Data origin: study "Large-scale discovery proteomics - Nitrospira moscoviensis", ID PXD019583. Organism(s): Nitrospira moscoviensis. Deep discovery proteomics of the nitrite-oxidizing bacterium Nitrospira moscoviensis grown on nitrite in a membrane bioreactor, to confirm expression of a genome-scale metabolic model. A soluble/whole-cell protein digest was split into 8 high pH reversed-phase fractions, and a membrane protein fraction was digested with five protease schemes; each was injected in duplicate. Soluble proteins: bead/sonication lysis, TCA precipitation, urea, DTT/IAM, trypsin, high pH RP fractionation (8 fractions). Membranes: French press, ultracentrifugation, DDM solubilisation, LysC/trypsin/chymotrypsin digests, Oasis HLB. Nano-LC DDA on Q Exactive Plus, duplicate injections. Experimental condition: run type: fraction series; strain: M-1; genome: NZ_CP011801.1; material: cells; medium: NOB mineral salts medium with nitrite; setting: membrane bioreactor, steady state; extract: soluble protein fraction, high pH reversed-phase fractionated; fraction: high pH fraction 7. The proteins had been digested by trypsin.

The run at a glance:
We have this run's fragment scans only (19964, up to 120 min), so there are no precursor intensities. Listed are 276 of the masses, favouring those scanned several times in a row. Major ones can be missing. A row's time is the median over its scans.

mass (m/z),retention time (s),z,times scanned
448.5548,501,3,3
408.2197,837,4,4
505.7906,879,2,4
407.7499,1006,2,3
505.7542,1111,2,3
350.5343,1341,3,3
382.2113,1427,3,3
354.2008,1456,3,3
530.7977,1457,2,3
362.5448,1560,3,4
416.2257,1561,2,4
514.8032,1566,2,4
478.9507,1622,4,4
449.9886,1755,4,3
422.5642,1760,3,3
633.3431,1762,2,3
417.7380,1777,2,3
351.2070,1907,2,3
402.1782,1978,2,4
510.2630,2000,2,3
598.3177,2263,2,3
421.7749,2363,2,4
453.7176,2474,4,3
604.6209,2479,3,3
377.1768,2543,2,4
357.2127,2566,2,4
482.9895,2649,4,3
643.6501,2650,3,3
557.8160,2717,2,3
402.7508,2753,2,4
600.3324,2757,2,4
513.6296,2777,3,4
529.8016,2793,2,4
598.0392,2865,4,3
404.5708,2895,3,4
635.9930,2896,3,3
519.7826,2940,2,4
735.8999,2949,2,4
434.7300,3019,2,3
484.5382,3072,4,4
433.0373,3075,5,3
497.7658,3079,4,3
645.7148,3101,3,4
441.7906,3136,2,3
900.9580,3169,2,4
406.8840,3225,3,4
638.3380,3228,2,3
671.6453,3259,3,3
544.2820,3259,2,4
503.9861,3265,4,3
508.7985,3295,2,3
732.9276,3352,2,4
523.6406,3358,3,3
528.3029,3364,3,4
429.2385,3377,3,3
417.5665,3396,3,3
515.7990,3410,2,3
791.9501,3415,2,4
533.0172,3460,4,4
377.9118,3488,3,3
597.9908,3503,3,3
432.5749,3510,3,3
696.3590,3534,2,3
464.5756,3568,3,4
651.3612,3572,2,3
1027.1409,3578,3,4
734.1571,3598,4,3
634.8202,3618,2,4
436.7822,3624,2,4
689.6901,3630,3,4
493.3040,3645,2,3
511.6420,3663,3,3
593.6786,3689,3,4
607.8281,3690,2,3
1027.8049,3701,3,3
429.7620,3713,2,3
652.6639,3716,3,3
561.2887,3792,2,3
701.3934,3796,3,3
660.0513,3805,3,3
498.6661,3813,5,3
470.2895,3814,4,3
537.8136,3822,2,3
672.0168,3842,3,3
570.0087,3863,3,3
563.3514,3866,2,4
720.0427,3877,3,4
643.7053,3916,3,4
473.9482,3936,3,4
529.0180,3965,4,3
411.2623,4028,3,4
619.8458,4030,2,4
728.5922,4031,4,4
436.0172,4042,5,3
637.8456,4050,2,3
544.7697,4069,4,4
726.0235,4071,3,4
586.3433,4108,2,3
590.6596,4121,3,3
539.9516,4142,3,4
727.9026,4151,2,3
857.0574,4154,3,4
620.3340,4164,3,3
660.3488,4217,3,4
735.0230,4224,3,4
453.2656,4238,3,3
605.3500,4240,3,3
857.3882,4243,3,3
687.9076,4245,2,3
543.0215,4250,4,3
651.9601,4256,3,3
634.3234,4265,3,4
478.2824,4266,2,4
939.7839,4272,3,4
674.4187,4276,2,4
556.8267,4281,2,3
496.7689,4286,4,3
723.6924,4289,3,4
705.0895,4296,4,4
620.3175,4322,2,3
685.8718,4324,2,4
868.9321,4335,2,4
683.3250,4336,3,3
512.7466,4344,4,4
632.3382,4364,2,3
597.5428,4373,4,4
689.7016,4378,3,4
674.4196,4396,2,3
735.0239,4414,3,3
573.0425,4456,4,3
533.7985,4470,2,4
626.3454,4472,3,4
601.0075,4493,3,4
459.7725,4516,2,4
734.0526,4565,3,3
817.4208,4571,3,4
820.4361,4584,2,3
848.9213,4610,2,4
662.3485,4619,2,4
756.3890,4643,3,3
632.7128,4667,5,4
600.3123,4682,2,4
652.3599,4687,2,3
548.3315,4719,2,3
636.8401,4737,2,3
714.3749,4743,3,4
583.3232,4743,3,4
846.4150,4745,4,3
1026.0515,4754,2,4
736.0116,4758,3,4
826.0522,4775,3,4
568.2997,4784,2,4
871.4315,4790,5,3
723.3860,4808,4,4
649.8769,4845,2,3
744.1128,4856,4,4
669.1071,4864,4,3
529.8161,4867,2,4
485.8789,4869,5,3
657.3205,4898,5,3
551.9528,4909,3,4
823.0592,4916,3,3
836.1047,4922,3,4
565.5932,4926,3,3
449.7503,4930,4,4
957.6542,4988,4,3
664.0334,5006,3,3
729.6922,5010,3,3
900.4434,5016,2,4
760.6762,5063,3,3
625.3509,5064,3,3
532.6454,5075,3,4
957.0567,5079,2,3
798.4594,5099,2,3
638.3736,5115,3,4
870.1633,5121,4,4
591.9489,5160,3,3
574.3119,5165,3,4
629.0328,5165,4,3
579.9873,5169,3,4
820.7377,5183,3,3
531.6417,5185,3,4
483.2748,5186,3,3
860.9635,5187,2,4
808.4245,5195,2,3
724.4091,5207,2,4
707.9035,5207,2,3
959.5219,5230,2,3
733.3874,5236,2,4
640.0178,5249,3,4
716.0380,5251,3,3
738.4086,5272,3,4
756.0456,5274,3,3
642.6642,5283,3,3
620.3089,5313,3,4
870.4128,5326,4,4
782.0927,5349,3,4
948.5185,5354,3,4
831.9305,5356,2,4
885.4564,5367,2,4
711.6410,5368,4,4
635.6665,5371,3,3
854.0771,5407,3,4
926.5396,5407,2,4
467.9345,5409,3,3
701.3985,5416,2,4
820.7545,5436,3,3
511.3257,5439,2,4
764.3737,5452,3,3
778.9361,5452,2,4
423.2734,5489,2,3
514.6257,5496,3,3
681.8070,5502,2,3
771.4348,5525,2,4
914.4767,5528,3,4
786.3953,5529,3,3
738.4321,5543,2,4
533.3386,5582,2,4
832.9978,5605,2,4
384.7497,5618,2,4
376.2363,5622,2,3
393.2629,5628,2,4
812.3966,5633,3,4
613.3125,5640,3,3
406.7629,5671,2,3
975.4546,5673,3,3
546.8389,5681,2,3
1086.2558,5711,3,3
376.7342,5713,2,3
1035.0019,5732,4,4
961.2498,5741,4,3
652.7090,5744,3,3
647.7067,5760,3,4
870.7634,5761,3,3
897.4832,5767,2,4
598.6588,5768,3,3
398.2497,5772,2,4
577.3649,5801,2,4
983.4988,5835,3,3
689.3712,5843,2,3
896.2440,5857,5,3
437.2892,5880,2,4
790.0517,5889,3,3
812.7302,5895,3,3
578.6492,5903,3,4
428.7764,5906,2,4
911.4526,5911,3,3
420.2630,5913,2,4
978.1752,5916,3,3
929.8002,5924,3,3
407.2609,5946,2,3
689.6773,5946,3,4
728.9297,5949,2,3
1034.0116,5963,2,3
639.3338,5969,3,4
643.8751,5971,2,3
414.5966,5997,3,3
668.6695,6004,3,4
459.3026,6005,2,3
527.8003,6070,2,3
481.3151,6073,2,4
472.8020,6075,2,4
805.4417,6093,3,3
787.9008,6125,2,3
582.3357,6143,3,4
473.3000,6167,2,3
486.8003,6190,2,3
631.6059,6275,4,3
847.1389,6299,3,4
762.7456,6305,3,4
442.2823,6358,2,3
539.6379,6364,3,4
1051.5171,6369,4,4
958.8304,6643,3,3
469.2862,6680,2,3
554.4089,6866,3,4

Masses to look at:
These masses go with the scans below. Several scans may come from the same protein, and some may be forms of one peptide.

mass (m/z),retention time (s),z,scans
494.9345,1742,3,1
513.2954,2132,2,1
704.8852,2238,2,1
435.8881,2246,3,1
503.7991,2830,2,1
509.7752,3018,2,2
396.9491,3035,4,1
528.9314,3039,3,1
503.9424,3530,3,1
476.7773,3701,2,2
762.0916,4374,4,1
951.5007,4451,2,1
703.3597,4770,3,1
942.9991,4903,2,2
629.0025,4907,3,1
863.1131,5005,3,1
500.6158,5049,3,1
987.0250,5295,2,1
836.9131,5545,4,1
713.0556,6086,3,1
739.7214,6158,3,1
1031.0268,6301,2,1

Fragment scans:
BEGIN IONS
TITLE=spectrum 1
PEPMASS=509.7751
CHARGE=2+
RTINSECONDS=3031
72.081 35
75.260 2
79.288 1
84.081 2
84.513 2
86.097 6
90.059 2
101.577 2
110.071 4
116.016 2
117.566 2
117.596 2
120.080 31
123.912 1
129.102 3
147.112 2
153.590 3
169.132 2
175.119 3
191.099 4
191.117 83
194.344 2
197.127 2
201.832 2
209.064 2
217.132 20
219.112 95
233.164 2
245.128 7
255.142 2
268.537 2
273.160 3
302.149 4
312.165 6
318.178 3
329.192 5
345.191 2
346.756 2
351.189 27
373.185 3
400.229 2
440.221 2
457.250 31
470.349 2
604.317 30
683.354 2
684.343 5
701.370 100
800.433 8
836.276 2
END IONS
Peptide candidates:
1) AFVPFGAGPR | 99%
Protein: Putative Cytochrome P450 (NITMOv2_0520, A0A0K2G7L5)
Marked peaks: y7 = 701.370, b2 = 219.112, a2 = 191.117, V immonium = 72.081, y5 = 457.250, F immonium = 120.080, y6 = 604.317, y7^2+ = 351.189, internal PF-CO = 217.132, y8 = 800.433, internal PF = 245.128, y3-NH3 = 312.165, y7-NH3 = 684.343, y3 = 329.192, internal PFG = 302.149, b3 = 318.178, y1 = 175.119, internal PFGA = 373.185, y4 = 400.229, y2-NH3 = 255.142, y5-NH3 = 440.221, internal VP-CO = 169.132, internal VP = 197.127

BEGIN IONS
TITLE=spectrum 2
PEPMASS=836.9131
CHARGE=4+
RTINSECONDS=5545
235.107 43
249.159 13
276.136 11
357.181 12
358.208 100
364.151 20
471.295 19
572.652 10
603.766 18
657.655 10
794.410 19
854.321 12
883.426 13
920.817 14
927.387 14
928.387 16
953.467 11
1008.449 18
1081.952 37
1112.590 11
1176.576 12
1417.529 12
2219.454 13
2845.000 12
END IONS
Peptide candidates:
1) YAEMAQQFQWEVSVIKDDKTANAFALPGGK as its M+2 isotope | 40%
2) YAEMAQQFQWEVSVIKDDKTAN[Deamidated]AFALPGGK as its M+1 isotope | 10%
3) another sequence or form | 50%
The extra dalton could be deamidation or an isotope peak.
Protein: Putative Peptidase M48, Ste24p (NITMOv2_0851, A0A0K2G8I6), if the peptide is right
Marked peaks (first sequence): y4 = 358.208, b2 = 235.107, b3 = 364.151, y5 = 471.295

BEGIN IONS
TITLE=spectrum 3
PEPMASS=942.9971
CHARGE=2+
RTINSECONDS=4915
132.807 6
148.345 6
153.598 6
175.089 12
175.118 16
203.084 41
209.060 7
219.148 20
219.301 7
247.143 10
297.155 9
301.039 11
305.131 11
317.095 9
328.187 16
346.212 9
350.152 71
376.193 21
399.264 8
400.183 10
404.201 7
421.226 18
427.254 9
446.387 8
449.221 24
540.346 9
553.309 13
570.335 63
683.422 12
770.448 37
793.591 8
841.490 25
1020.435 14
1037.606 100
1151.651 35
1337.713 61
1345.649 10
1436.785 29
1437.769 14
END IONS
Peptide candidates:
1) AMFVVGENPVASLPAQVR | 99%
Protein: NADH-quinone oxidoreductase (nuoG, A0A0K2G7Z6)
Marked peaks: y10 = 1037.606, b3 = 350.152, y5 = 570.335, y13 = 1337.713, b2 = 203.084, y7 = 770.448, y11 = 1151.651, y14 = 1436.785, y8 = 841.490, b4 = 449.221, internal FV-CO = 219.148, a4 = 421.226, y1 = 175.118, y5-NH3 = 553.309, a2 = 175.089, y6 = 683.422, internal VGEN = 400.183, internal FV = 247.143, internal FVV = 346.212, internal PAQ = 297.155

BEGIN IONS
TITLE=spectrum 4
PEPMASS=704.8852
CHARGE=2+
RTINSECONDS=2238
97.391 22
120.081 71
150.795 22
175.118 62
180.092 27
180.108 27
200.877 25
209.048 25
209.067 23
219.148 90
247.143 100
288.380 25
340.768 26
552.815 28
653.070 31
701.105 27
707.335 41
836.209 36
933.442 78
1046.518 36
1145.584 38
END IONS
Peptide candidates:
1) FVVISRPGQSYR | 90%
Protein: Probable nicotinate-nucleotide adenylyltransferase (nadD, A0A0K2G904)
Marked peaks: b2 = 247.143, a2 = 219.148, y8-NH3 = 933.442, F immonium = 120.081, y1 = 175.118, y6 = 707.335, y10-NH3 = 1145.584, y9-NH3 = 1046.518

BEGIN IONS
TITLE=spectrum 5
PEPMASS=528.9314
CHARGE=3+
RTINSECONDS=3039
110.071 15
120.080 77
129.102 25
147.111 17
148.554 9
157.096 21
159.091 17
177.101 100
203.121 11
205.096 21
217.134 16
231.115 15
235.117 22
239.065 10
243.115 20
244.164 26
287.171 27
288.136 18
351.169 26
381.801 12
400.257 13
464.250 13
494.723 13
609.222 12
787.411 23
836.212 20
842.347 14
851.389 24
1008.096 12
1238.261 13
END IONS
Peptide candidates:
1) VGVMIPHFC[Carbamidomethyl]YHPK | 90%
Protein: NADH-quinone oxidoreductase (nuoG, A0A0K2G7Z6)
Marked peaks: F immonium = 120.080, y2 = 244.164, a2 = 129.102, y6 = 851.389, b2 = 157.096, internal GVM = 288.136, y1 = 147.111, H immonium = 110.071, y7^2+ = 494.723

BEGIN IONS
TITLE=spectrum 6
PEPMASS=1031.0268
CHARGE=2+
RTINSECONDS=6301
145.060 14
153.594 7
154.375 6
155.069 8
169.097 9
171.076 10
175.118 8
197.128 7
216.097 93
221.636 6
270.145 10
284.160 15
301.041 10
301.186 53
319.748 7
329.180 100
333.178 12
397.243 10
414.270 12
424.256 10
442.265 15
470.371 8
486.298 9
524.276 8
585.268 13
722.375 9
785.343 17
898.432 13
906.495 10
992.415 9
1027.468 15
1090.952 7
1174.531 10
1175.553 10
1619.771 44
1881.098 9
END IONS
Peptide candidates:
1) SGALIPATWEEALEFIADK | 90%
Protein: NADH-quinone oxidoreductase (nuoG, A0A0K2G7Z6)
Marked peaks: b4 = 329.180, b3 = 216.097, a4 = 301.186, y14 = 1619.771, b5 = 442.265, b2 = 145.060, internal PATWE = 585.268, a5 = 414.270, y3 = 333.178, internal PAT = 270.145, b5-H2O = 424.256, y8 = 906.495, internal PA = 169.097, y6 = 722.375

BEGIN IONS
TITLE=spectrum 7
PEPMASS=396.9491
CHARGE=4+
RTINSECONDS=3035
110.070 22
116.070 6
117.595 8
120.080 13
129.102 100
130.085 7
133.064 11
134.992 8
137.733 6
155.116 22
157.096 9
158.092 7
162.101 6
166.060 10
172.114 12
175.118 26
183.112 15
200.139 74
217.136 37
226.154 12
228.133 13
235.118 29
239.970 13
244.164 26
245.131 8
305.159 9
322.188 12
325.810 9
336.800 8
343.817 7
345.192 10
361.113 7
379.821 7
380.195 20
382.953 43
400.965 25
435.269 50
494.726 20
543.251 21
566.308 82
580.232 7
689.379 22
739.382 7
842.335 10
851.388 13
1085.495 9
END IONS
Same neutral mass as scan 5, at another charge and at about the same time. Shared peaks include scan 5's b2, y2, y6 and y7^2+.
Peptide candidates:
1) VGVMIPHFC[Carbamidomethyl]YHPK | 90%
Protein: NADH-quinone oxidoreductase (nuoG, A0A0K2G7Z6)
Marked peaks: a2 = 129.102, y2 = 244.164, H immonium = 110.070, y8^2+ = 543.251, y7^2+ = 494.726, F immonium = 120.080, y6 = 851.388, y2-H2O = 226.154, internal PHFC[Carbamidomethyl]YH = 842.335, y8 = 1085.495, b2 = 157.096, y1-NH3 = 130.085

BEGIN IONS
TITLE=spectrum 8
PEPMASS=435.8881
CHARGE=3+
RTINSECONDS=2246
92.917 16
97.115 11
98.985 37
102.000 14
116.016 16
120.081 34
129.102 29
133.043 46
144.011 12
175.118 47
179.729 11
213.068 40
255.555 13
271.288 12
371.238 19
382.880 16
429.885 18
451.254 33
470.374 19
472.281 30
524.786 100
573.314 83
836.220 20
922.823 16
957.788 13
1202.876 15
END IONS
Peptide candidates: unassigned

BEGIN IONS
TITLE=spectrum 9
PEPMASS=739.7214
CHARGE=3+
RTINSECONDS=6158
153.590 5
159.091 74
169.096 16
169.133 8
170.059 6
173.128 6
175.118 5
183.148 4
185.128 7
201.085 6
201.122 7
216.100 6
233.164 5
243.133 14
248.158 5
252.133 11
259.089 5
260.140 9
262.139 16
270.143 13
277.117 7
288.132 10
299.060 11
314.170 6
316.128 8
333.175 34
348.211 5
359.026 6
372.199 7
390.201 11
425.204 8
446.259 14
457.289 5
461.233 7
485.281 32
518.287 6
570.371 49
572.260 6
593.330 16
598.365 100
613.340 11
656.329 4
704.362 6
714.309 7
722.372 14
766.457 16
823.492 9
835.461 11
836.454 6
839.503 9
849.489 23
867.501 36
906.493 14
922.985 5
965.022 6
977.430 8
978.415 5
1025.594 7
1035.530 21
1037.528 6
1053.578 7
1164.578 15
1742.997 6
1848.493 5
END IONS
Against scan 6, the neutral mass is about 156.10 Da heavier. Shared peaks include that scan's y3, y6 and y8. Moved by the same mass: scan 6's b3 to 372.199 (b4 here), b4 to 485.281 (b5 here), b5 to 598.365 (b6 here).
Peptide candidates:
1) RSGALIPATWEEALEFIADK | 99%
Protein: NADH-quinone oxidoreductase (nuoG, A0A0K2G7Z6)
Marked peaks: b6 = 598.365, W immonium = 159.091, a6 = 570.371, b9 = 867.501, y3 = 333.175, b5 = 485.281, b9-H2O = 849.489, y9 = 1035.530, internal PA = 169.096, y5 = 593.330, b8 = 766.457, y2 = 262.139, y10 = 1164.578, y6 = 722.372, y4 = 446.259, y8 = 906.493, internal LE = 243.133, internal PAT = 270.143, internal PAT-H2O = 252.133, y7 = 835.461, internal LEF = 390.201, internal TW = 288.132, a9 = 839.503, internal TW-CO = 260.140, internal WE = 316.128, internal PATWEE = 714.309, internal EF = 277.117, internal AL = 185.128, b4 = 372.199, b10 = 1053.578, internal EAL = 314.170, internal EA = 201.085, b10-H2O^2+ = 518.287, y6-H2O = 704.362, a5 = 457.289, b7^2+ = 348.211, internal EE = 259.089, b12^2+ = 656.329

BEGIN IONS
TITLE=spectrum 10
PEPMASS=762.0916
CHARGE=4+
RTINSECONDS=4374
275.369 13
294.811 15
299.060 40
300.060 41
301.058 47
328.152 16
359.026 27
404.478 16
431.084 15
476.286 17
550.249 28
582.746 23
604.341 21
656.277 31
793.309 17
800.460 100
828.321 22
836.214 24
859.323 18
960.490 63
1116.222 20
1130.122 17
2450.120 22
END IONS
Peptide candidates:
1) HFGAHPLDC[Carbamidomethyl]EFC[Carbamidomethyl]GGC[Carbamidomethyl]VQIC[Carbamidomethyl]PVGAITSR | 90%
Protein: NADH-quinone oxidoreductase (nuoG, A0A0K2G7Z6)
Marked peaks: y8 = 800.460, y9 = 960.490, b11^2+ = 656.277, b5 = 550.249, b10^2+ = 582.746, y6 = 604.341, b14^2+ = 793.309, y4 = 476.286

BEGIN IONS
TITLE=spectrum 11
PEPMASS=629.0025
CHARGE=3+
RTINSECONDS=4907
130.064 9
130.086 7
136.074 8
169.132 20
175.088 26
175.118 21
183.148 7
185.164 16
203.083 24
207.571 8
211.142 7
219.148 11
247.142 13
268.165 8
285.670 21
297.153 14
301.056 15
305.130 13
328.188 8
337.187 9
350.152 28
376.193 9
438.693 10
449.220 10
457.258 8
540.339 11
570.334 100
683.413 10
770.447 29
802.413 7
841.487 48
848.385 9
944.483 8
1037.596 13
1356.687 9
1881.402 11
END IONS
The same neutral mass as scan 3, at another charge and at about the same time. The peaks in common include that scan's b3, b4, y1, y5, y6, y7, y8 and y10.
Peptide candidates:
1) AMFVVGENPVASLPAQVR | 99%
Protein: NADH-quinone oxidoreductase (nuoG, A0A0K2G7Z6)
Marked peaks: y5 = 570.334, y8 = 841.487, y7 = 770.447, b3 = 350.152, a2 = 175.088, b2 = 203.083, y1 = 175.118, y5^2+ = 285.670, internal PAQ = 297.153, internal FV = 247.142, y10 = 1037.596, internal FV-CO = 219.148, y6 = 683.413, b4 = 449.220, b8 = 848.385, internal PVA = 268.165, internal LP-CO = 183.148, internal LP = 211.142

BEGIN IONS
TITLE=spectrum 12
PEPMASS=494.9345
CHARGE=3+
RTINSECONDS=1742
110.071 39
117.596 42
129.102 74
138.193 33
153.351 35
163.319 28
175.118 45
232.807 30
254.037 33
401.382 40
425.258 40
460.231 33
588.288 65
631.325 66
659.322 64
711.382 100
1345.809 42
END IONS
Peptide candidates:
1) RTAMQALNTAHLR | 99%
Protein: Putative Cytochrome P450 (NITMOv2_0520, A0A0K2G7L5)
Marked peaks: y6 = 711.382, a6 = 631.325, b5 = 588.288, b6 = 659.322, y1 = 175.118, y3 = 425.258, H immonium = 110.071, b4 = 460.231

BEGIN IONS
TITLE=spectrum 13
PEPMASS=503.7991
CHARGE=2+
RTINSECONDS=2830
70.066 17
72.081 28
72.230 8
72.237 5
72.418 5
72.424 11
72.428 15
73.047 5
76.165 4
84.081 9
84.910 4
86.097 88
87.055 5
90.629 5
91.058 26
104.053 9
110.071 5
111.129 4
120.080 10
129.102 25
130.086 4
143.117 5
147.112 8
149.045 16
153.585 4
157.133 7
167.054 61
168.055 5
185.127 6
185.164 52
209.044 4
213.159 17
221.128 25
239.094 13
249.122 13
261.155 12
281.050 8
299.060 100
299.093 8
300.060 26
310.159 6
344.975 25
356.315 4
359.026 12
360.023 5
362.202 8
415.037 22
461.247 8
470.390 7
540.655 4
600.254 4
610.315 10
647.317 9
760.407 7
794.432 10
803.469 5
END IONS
Peptide candidates:
1) LVALTFTNK | 99%
Protein: DNA 3'-5' helicase (NITMOv2_2264, A0A0K2GCJ6)
Marked peaks: L/I immonium = 86.097, a2 = 185.164, V immonium = 72.081, y1-H2O = 129.102, b2 = 213.159, y2 = 261.155, y5 = 610.315, F immonium = 120.080, y7 = 794.432, K-NH3 immonium = 84.081, y1 = 147.112, y3 = 362.202, N immonium = 87.055, y1-NH3 = 130.086

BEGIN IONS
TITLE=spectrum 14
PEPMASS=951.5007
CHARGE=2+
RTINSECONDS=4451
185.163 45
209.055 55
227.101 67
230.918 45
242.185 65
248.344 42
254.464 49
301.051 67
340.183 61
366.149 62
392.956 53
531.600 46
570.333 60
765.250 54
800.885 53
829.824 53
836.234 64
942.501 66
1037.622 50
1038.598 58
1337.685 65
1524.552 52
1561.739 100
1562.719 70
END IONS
Peptide candidates:
1) AM[Oxidation]FVVGENPVASLPAQVR as its M+1 isotope | 45%
2) another sequence or form | 55%
Protein: NADH-quinone oxidoreductase (nuoG, A0A0K2G7Z6), if the peptide is right
Marked peaks: precursor-NH3^2+ = 942.501, b3 = 366.149, y5 = 570.333, y10 = 1037.622

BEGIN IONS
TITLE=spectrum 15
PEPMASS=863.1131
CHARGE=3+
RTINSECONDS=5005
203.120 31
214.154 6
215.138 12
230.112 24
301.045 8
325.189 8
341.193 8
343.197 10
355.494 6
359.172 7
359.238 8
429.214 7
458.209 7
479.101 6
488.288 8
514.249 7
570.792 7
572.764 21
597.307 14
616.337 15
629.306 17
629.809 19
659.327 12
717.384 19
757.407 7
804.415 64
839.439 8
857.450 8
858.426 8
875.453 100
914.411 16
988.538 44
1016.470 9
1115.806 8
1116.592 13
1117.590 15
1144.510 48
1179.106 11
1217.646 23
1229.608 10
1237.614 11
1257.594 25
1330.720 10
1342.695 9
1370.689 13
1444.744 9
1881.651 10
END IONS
Peptide candidates:
1) MVSQGRPC[Carbamidomethyl]VEILTQLASTQEALR | 99%
Protein: Putative Copper-sensing transcriptional repressor csoR (NITMOv2_3083, A0A0K2GFV7)
Marked peaks: y8 = 875.453, y7 = 804.415, b10 = 1144.510, y9 = 988.538, a2 = 203.120, b11 = 1257.594, internal TQ = 230.112, y11 = 1217.646, b10^2+ = 572.764, y6 = 717.384, b11^2+ 13C = 629.809, b11^2+ = 629.306, y10 13C = 1117.590, y5 = 616.337, y10 = 1116.592, b12 = 1370.689, b6 = 659.327, internal LT = 215.138, y21^2+ = 1179.106, internal LTQ = 343.197, y12 = 1330.720, a11 = 1229.608, a12 = 1342.695, y3 = 359.238, y8-NH3 = 858.426, precursor-NH3^3+ = 857.450, y4 = 488.288

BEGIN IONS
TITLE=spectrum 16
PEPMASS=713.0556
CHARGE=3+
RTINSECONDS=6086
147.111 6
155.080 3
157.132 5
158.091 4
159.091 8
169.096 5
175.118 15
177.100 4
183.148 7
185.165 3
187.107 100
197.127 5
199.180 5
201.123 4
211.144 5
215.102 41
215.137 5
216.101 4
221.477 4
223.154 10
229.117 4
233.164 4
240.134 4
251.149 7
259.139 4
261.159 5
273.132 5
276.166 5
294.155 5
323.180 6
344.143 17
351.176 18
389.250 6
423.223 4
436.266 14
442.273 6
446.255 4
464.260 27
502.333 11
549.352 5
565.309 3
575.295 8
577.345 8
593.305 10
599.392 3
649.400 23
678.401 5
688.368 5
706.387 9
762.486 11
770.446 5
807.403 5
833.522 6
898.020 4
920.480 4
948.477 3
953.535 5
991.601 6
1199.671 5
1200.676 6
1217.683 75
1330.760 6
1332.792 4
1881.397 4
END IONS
Peptide candidates:
1) DVELGGVHIPEGTAIFLLTR | 99%
Protein: Putative Cytochrome P450 (NITMOv2_0520, A0A0K2G7L5)
Marked peaks: a2 = 187.107, y11 = 1217.683, b2 = 215.102, y5 = 649.400, internal GGVH = 351.176, b3 = 344.143, y1 = 175.118, y6 = 762.486, y4 = 502.333, internal HI-CO = 223.154, internal HI = 251.149, internal IP-CO = 183.148, y3 = 389.250, y12 = 1330.760, y11-H2O 13C = 1200.676, y7 = 833.522, b8 = 807.403, internal IF = 261.159, internal LT-H2O = 197.127, internal IP = 211.144, internal LT = 215.137, internal GVH = 294.155, y2 = 276.166, y11-H2O = 1199.671, internal VE = 229.117, internal VE-CO = 201.123, y2-NH3 = 259.139, internal IF-CO = 233.164, y1-NH3 = 158.091, b9 = 920.480

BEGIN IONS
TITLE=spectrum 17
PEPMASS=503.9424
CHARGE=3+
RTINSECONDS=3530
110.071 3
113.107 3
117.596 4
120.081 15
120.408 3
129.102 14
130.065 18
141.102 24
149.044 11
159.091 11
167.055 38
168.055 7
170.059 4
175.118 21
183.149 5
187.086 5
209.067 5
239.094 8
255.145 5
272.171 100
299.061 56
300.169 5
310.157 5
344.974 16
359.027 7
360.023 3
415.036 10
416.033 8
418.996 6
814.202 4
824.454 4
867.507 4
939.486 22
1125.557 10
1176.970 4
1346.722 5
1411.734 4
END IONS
Peptide candidates:
1) LWSLLRPAADDPR | 90%
Protein: DNA 3'-5' helicase (NITMOv2_2264, A0A0K2GCJ6)
Marked peaks: y2 = 272.171, y1 = 175.118, W immonium = 159.091, b2 = 300.169, y2-NH3 = 255.145

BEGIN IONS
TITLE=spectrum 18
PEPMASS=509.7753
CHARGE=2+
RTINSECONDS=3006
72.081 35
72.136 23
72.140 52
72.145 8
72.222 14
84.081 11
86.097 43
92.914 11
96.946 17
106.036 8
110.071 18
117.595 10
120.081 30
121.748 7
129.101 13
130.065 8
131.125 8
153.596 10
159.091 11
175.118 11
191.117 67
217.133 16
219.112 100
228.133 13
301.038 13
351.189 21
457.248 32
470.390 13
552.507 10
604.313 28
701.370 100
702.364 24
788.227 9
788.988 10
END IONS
Same precursor as scan 1 and at about the same time. Recurring here: that scan's b2, y1, y5, y6, y7 and y7^2+.
Peptide candidates:
1) AFVPFGAGPR | 99%
Protein: Putative Cytochrome P450 (NITMOv2_0520, A0A0K2G7L5)
Marked peaks: y7 = 701.370, b2 = 219.112, a2 = 191.117, V immonium = 72.081, y5 = 457.248, F immonium = 120.081, y6 = 604.313, y7^2+ = 351.189, y1 = 175.118

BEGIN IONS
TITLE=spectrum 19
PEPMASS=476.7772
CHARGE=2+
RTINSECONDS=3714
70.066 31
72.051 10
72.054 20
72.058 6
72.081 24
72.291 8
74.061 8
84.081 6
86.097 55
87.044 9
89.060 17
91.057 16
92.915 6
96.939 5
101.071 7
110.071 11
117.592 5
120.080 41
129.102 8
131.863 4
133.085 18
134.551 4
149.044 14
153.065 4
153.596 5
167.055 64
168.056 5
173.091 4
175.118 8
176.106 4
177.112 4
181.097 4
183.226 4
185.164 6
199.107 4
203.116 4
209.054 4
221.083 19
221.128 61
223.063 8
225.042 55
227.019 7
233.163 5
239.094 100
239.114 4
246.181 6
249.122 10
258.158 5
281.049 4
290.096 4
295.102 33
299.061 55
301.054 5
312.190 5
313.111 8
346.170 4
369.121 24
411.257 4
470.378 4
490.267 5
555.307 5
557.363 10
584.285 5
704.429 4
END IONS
Peptide candidates:
1) TFFPTLVK | 85%
2) another sequence or form | 15%
Protein: Putative Cytochrome P450 (NITMOv2_0520, A0A0K2G7L5)
Marked peaks: a2 = 221.128, L/I immonium = 86.097, F immonium = 120.080, P immonium = 70.066, V immonium = 72.081, y5 = 557.363, b2 = 249.122, y1-H2O = 129.102, a1 = 74.061, y2 = 246.181, K-NH3 immonium = 84.081, internal PTL = 312.190, internal PTLV = 411.257, y6 = 704.429

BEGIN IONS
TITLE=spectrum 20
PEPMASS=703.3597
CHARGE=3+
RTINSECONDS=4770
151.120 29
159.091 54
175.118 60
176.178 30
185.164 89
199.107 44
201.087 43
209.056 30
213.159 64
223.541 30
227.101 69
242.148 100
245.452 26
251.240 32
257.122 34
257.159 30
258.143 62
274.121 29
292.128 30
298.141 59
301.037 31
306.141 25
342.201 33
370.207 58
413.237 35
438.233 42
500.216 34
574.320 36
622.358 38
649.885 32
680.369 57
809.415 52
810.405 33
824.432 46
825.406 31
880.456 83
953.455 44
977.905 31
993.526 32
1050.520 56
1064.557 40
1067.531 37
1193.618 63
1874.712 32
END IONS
Peptide candidates:
1) IQQLKEWMPEAMAIYQK as its M+1 isotope | 90%
Protein: Putative Peptidase M48, Ste24p (NITMOv2_0851, A0A0K2G8I6)
Marked peaks: b2 = 242.148, y2-NH3 = 258.143, internal PEA = 298.141, b3 = 370.207, y9 = 1050.520, W immonium = 159.091, y7 = 824.432, y3 = 438.233, y5 = 622.358, internal PEAMA = 500.216, y2-H2O = 257.159, internal AMA = 274.121

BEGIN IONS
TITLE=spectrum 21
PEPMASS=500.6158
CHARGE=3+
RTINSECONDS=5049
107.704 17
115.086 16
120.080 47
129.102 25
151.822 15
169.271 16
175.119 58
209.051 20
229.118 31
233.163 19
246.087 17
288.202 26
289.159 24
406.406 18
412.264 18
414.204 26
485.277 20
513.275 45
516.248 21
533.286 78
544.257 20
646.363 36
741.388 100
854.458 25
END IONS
Peptide candidates:
1) RQEVIDLINMLR | 99%
Protein: DNA 3'-5' helicase (NITMOv2_2264, A0A0K2GCJ6)
Marked peaks: b6 = 741.388, y4 = 533.286, y1 = 175.119, b4 = 513.275, y5 = 646.363, internal EV = 229.118, y2 = 288.202, b3 = 414.204, b7 = 854.458, y8-H2O^2+ = 485.277, internal NM = 246.087

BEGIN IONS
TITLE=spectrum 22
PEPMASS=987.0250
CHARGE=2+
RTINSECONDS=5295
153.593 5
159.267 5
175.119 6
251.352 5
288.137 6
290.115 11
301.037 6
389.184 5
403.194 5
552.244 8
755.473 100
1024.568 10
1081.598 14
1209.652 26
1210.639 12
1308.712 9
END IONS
Peptide candidates:
1) TGMVYLVGAGPGDPGLLTVR | 90%
Protein: uroporphyrinogen-III C-methyltransferase (cobA, A0A0K2GAM7)
Marked peaks: y7 = 755.473, y13 = 1209.652, y11 = 1081.598, b3 = 290.115, y10 = 1024.568, y14 = 1308.712, b5 = 552.244, y1 = 175.119, internal GMV = 288.137, b4 = 389.184

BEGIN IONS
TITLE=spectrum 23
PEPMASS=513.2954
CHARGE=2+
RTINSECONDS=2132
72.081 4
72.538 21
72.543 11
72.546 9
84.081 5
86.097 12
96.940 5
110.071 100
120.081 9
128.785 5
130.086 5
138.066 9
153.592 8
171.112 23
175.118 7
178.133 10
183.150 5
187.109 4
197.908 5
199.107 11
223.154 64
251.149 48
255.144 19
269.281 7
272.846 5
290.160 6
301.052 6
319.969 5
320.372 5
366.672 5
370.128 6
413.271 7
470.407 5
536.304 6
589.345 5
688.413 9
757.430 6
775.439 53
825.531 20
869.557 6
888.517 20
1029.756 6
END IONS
Peptide candidates:
1) HLSVVFAPR | 99%
Protein: Putative Cytochrome P450 (NITMOv2_0520, A0A0K2G7L5)
Marked peaks: H immonium = 110.071, a2 = 223.154, y7 = 775.439, b2 = 251.149, y8 = 888.517, y2-NH3 = 255.144, L/I immonium = 86.097, F immonium = 120.081, y6 = 688.413, y1 = 175.118, y7-H2O = 757.430, y5 = 589.345, internal SV = 187.109, V immonium = 72.081

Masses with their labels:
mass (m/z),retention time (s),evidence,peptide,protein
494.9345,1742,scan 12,RTAMQALNTAHLR,Putative Cytochrome P450 (A0A0K2G7L5)
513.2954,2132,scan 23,HLSVVFAPR,Putative Cytochrome P450 (A0A0K2G7L5)
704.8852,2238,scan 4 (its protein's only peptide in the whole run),FVVISRPGQSYR,nadD (rests on one peptide)
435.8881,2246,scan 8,no label,-
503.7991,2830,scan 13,LVALTFTNK,DNA 3'-5' helicase (A0A0K2GCJ6)
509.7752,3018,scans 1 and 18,AFVPFGAGPR,Putative Cytochrome P450 (A0A0K2G7L5)
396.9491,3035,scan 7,VGVMIPHFC[Carbamidomethyl]YHPK,nuoG
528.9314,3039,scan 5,VGVMIPHFC[Carbamidomethyl]YHPK,nuoG
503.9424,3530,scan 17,LWSLLRPAADDPR,DNA 3'-5' helicase (A0A0K2GCJ6)
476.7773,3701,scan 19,TFFPTLVK,Putative Cytochrome P450 (A0A0K2G7L5)
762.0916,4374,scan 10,HFGAHPLDC[Carbamidomethyl]EFC[Carbamidomethyl]GGC[Carbamidomethyl]VQIC[Carbamidomethyl]PVGAITSR,nuoG
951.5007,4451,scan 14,AM[Oxidation]FVVGENPVASLPAQVR as its M+1 isotope (only a guess),"nuoG, if the peptide is right"
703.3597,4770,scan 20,IQQLKEWMPEAMAIYQK as its M+1 isotope,"Putative Peptidase M48, Ste24p (A0A0K2G8I6)"
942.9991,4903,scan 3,AMFVVGENPVASLPAQVR,nuoG
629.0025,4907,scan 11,AMFVVGENPVASLPAQVR,nuoG
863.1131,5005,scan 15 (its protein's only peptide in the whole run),MVSQGRPC[Carbamidomethyl]VEILTQLASTQEALR,Putative Copper-sensing transcriptional repressor csoR (A0A0K2GFV7) (rests on one peptide)
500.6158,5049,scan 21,RQEVIDLINMLR,DNA 3'-5' helicase (A0A0K2GCJ6)
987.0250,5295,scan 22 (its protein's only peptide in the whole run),TGMVYLVGAGPGDPGLLTVR,cobA (rests on one peptide)
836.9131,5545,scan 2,YAEMAQQFQWEVSVIKDDKTANAFALPGGK as its M+2 isotope (only a guess),"Putative Peptidase M48, Ste24p (A0A0K2G8I6), if the peptide is right"
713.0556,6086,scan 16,DVELGGVHIPEGTAIFLLTR,Putative Cytochrome P450 (A0A0K2G7L5)
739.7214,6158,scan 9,RSGALIPATWEEALEFIADK,nuoG
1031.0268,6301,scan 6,SGALIPATWEEALEFIADK,nuoG

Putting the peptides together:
- Scans 1, 12, 16, 18, 19 and 23: 5 peptides of Putative Cytochrome P450 (NITMOv2_0520, A0A0K2G7L5). These scans cover residues 130-150, 376-395, 430-439 and 485-493 of its 515 residues.
- Scans 3, 5, 6, 7, 9, 10 and 11: 5 peptides of NADH-quinone oxidoreductase (nuoG, A0A0K2G7Z6). These scans cover residues 31-43, 183-209, 285-304 and 616-633 of its 887 residues. Scan 14 may belong here too.
- Scans 13, 17 and 21: 3 peptides of DNA 3'-5' helicase (NITMOv2_2264, A0A0K2GCJ6). These scans cover residues 58-66, 79-91 and 587-598 of its 1123 residues.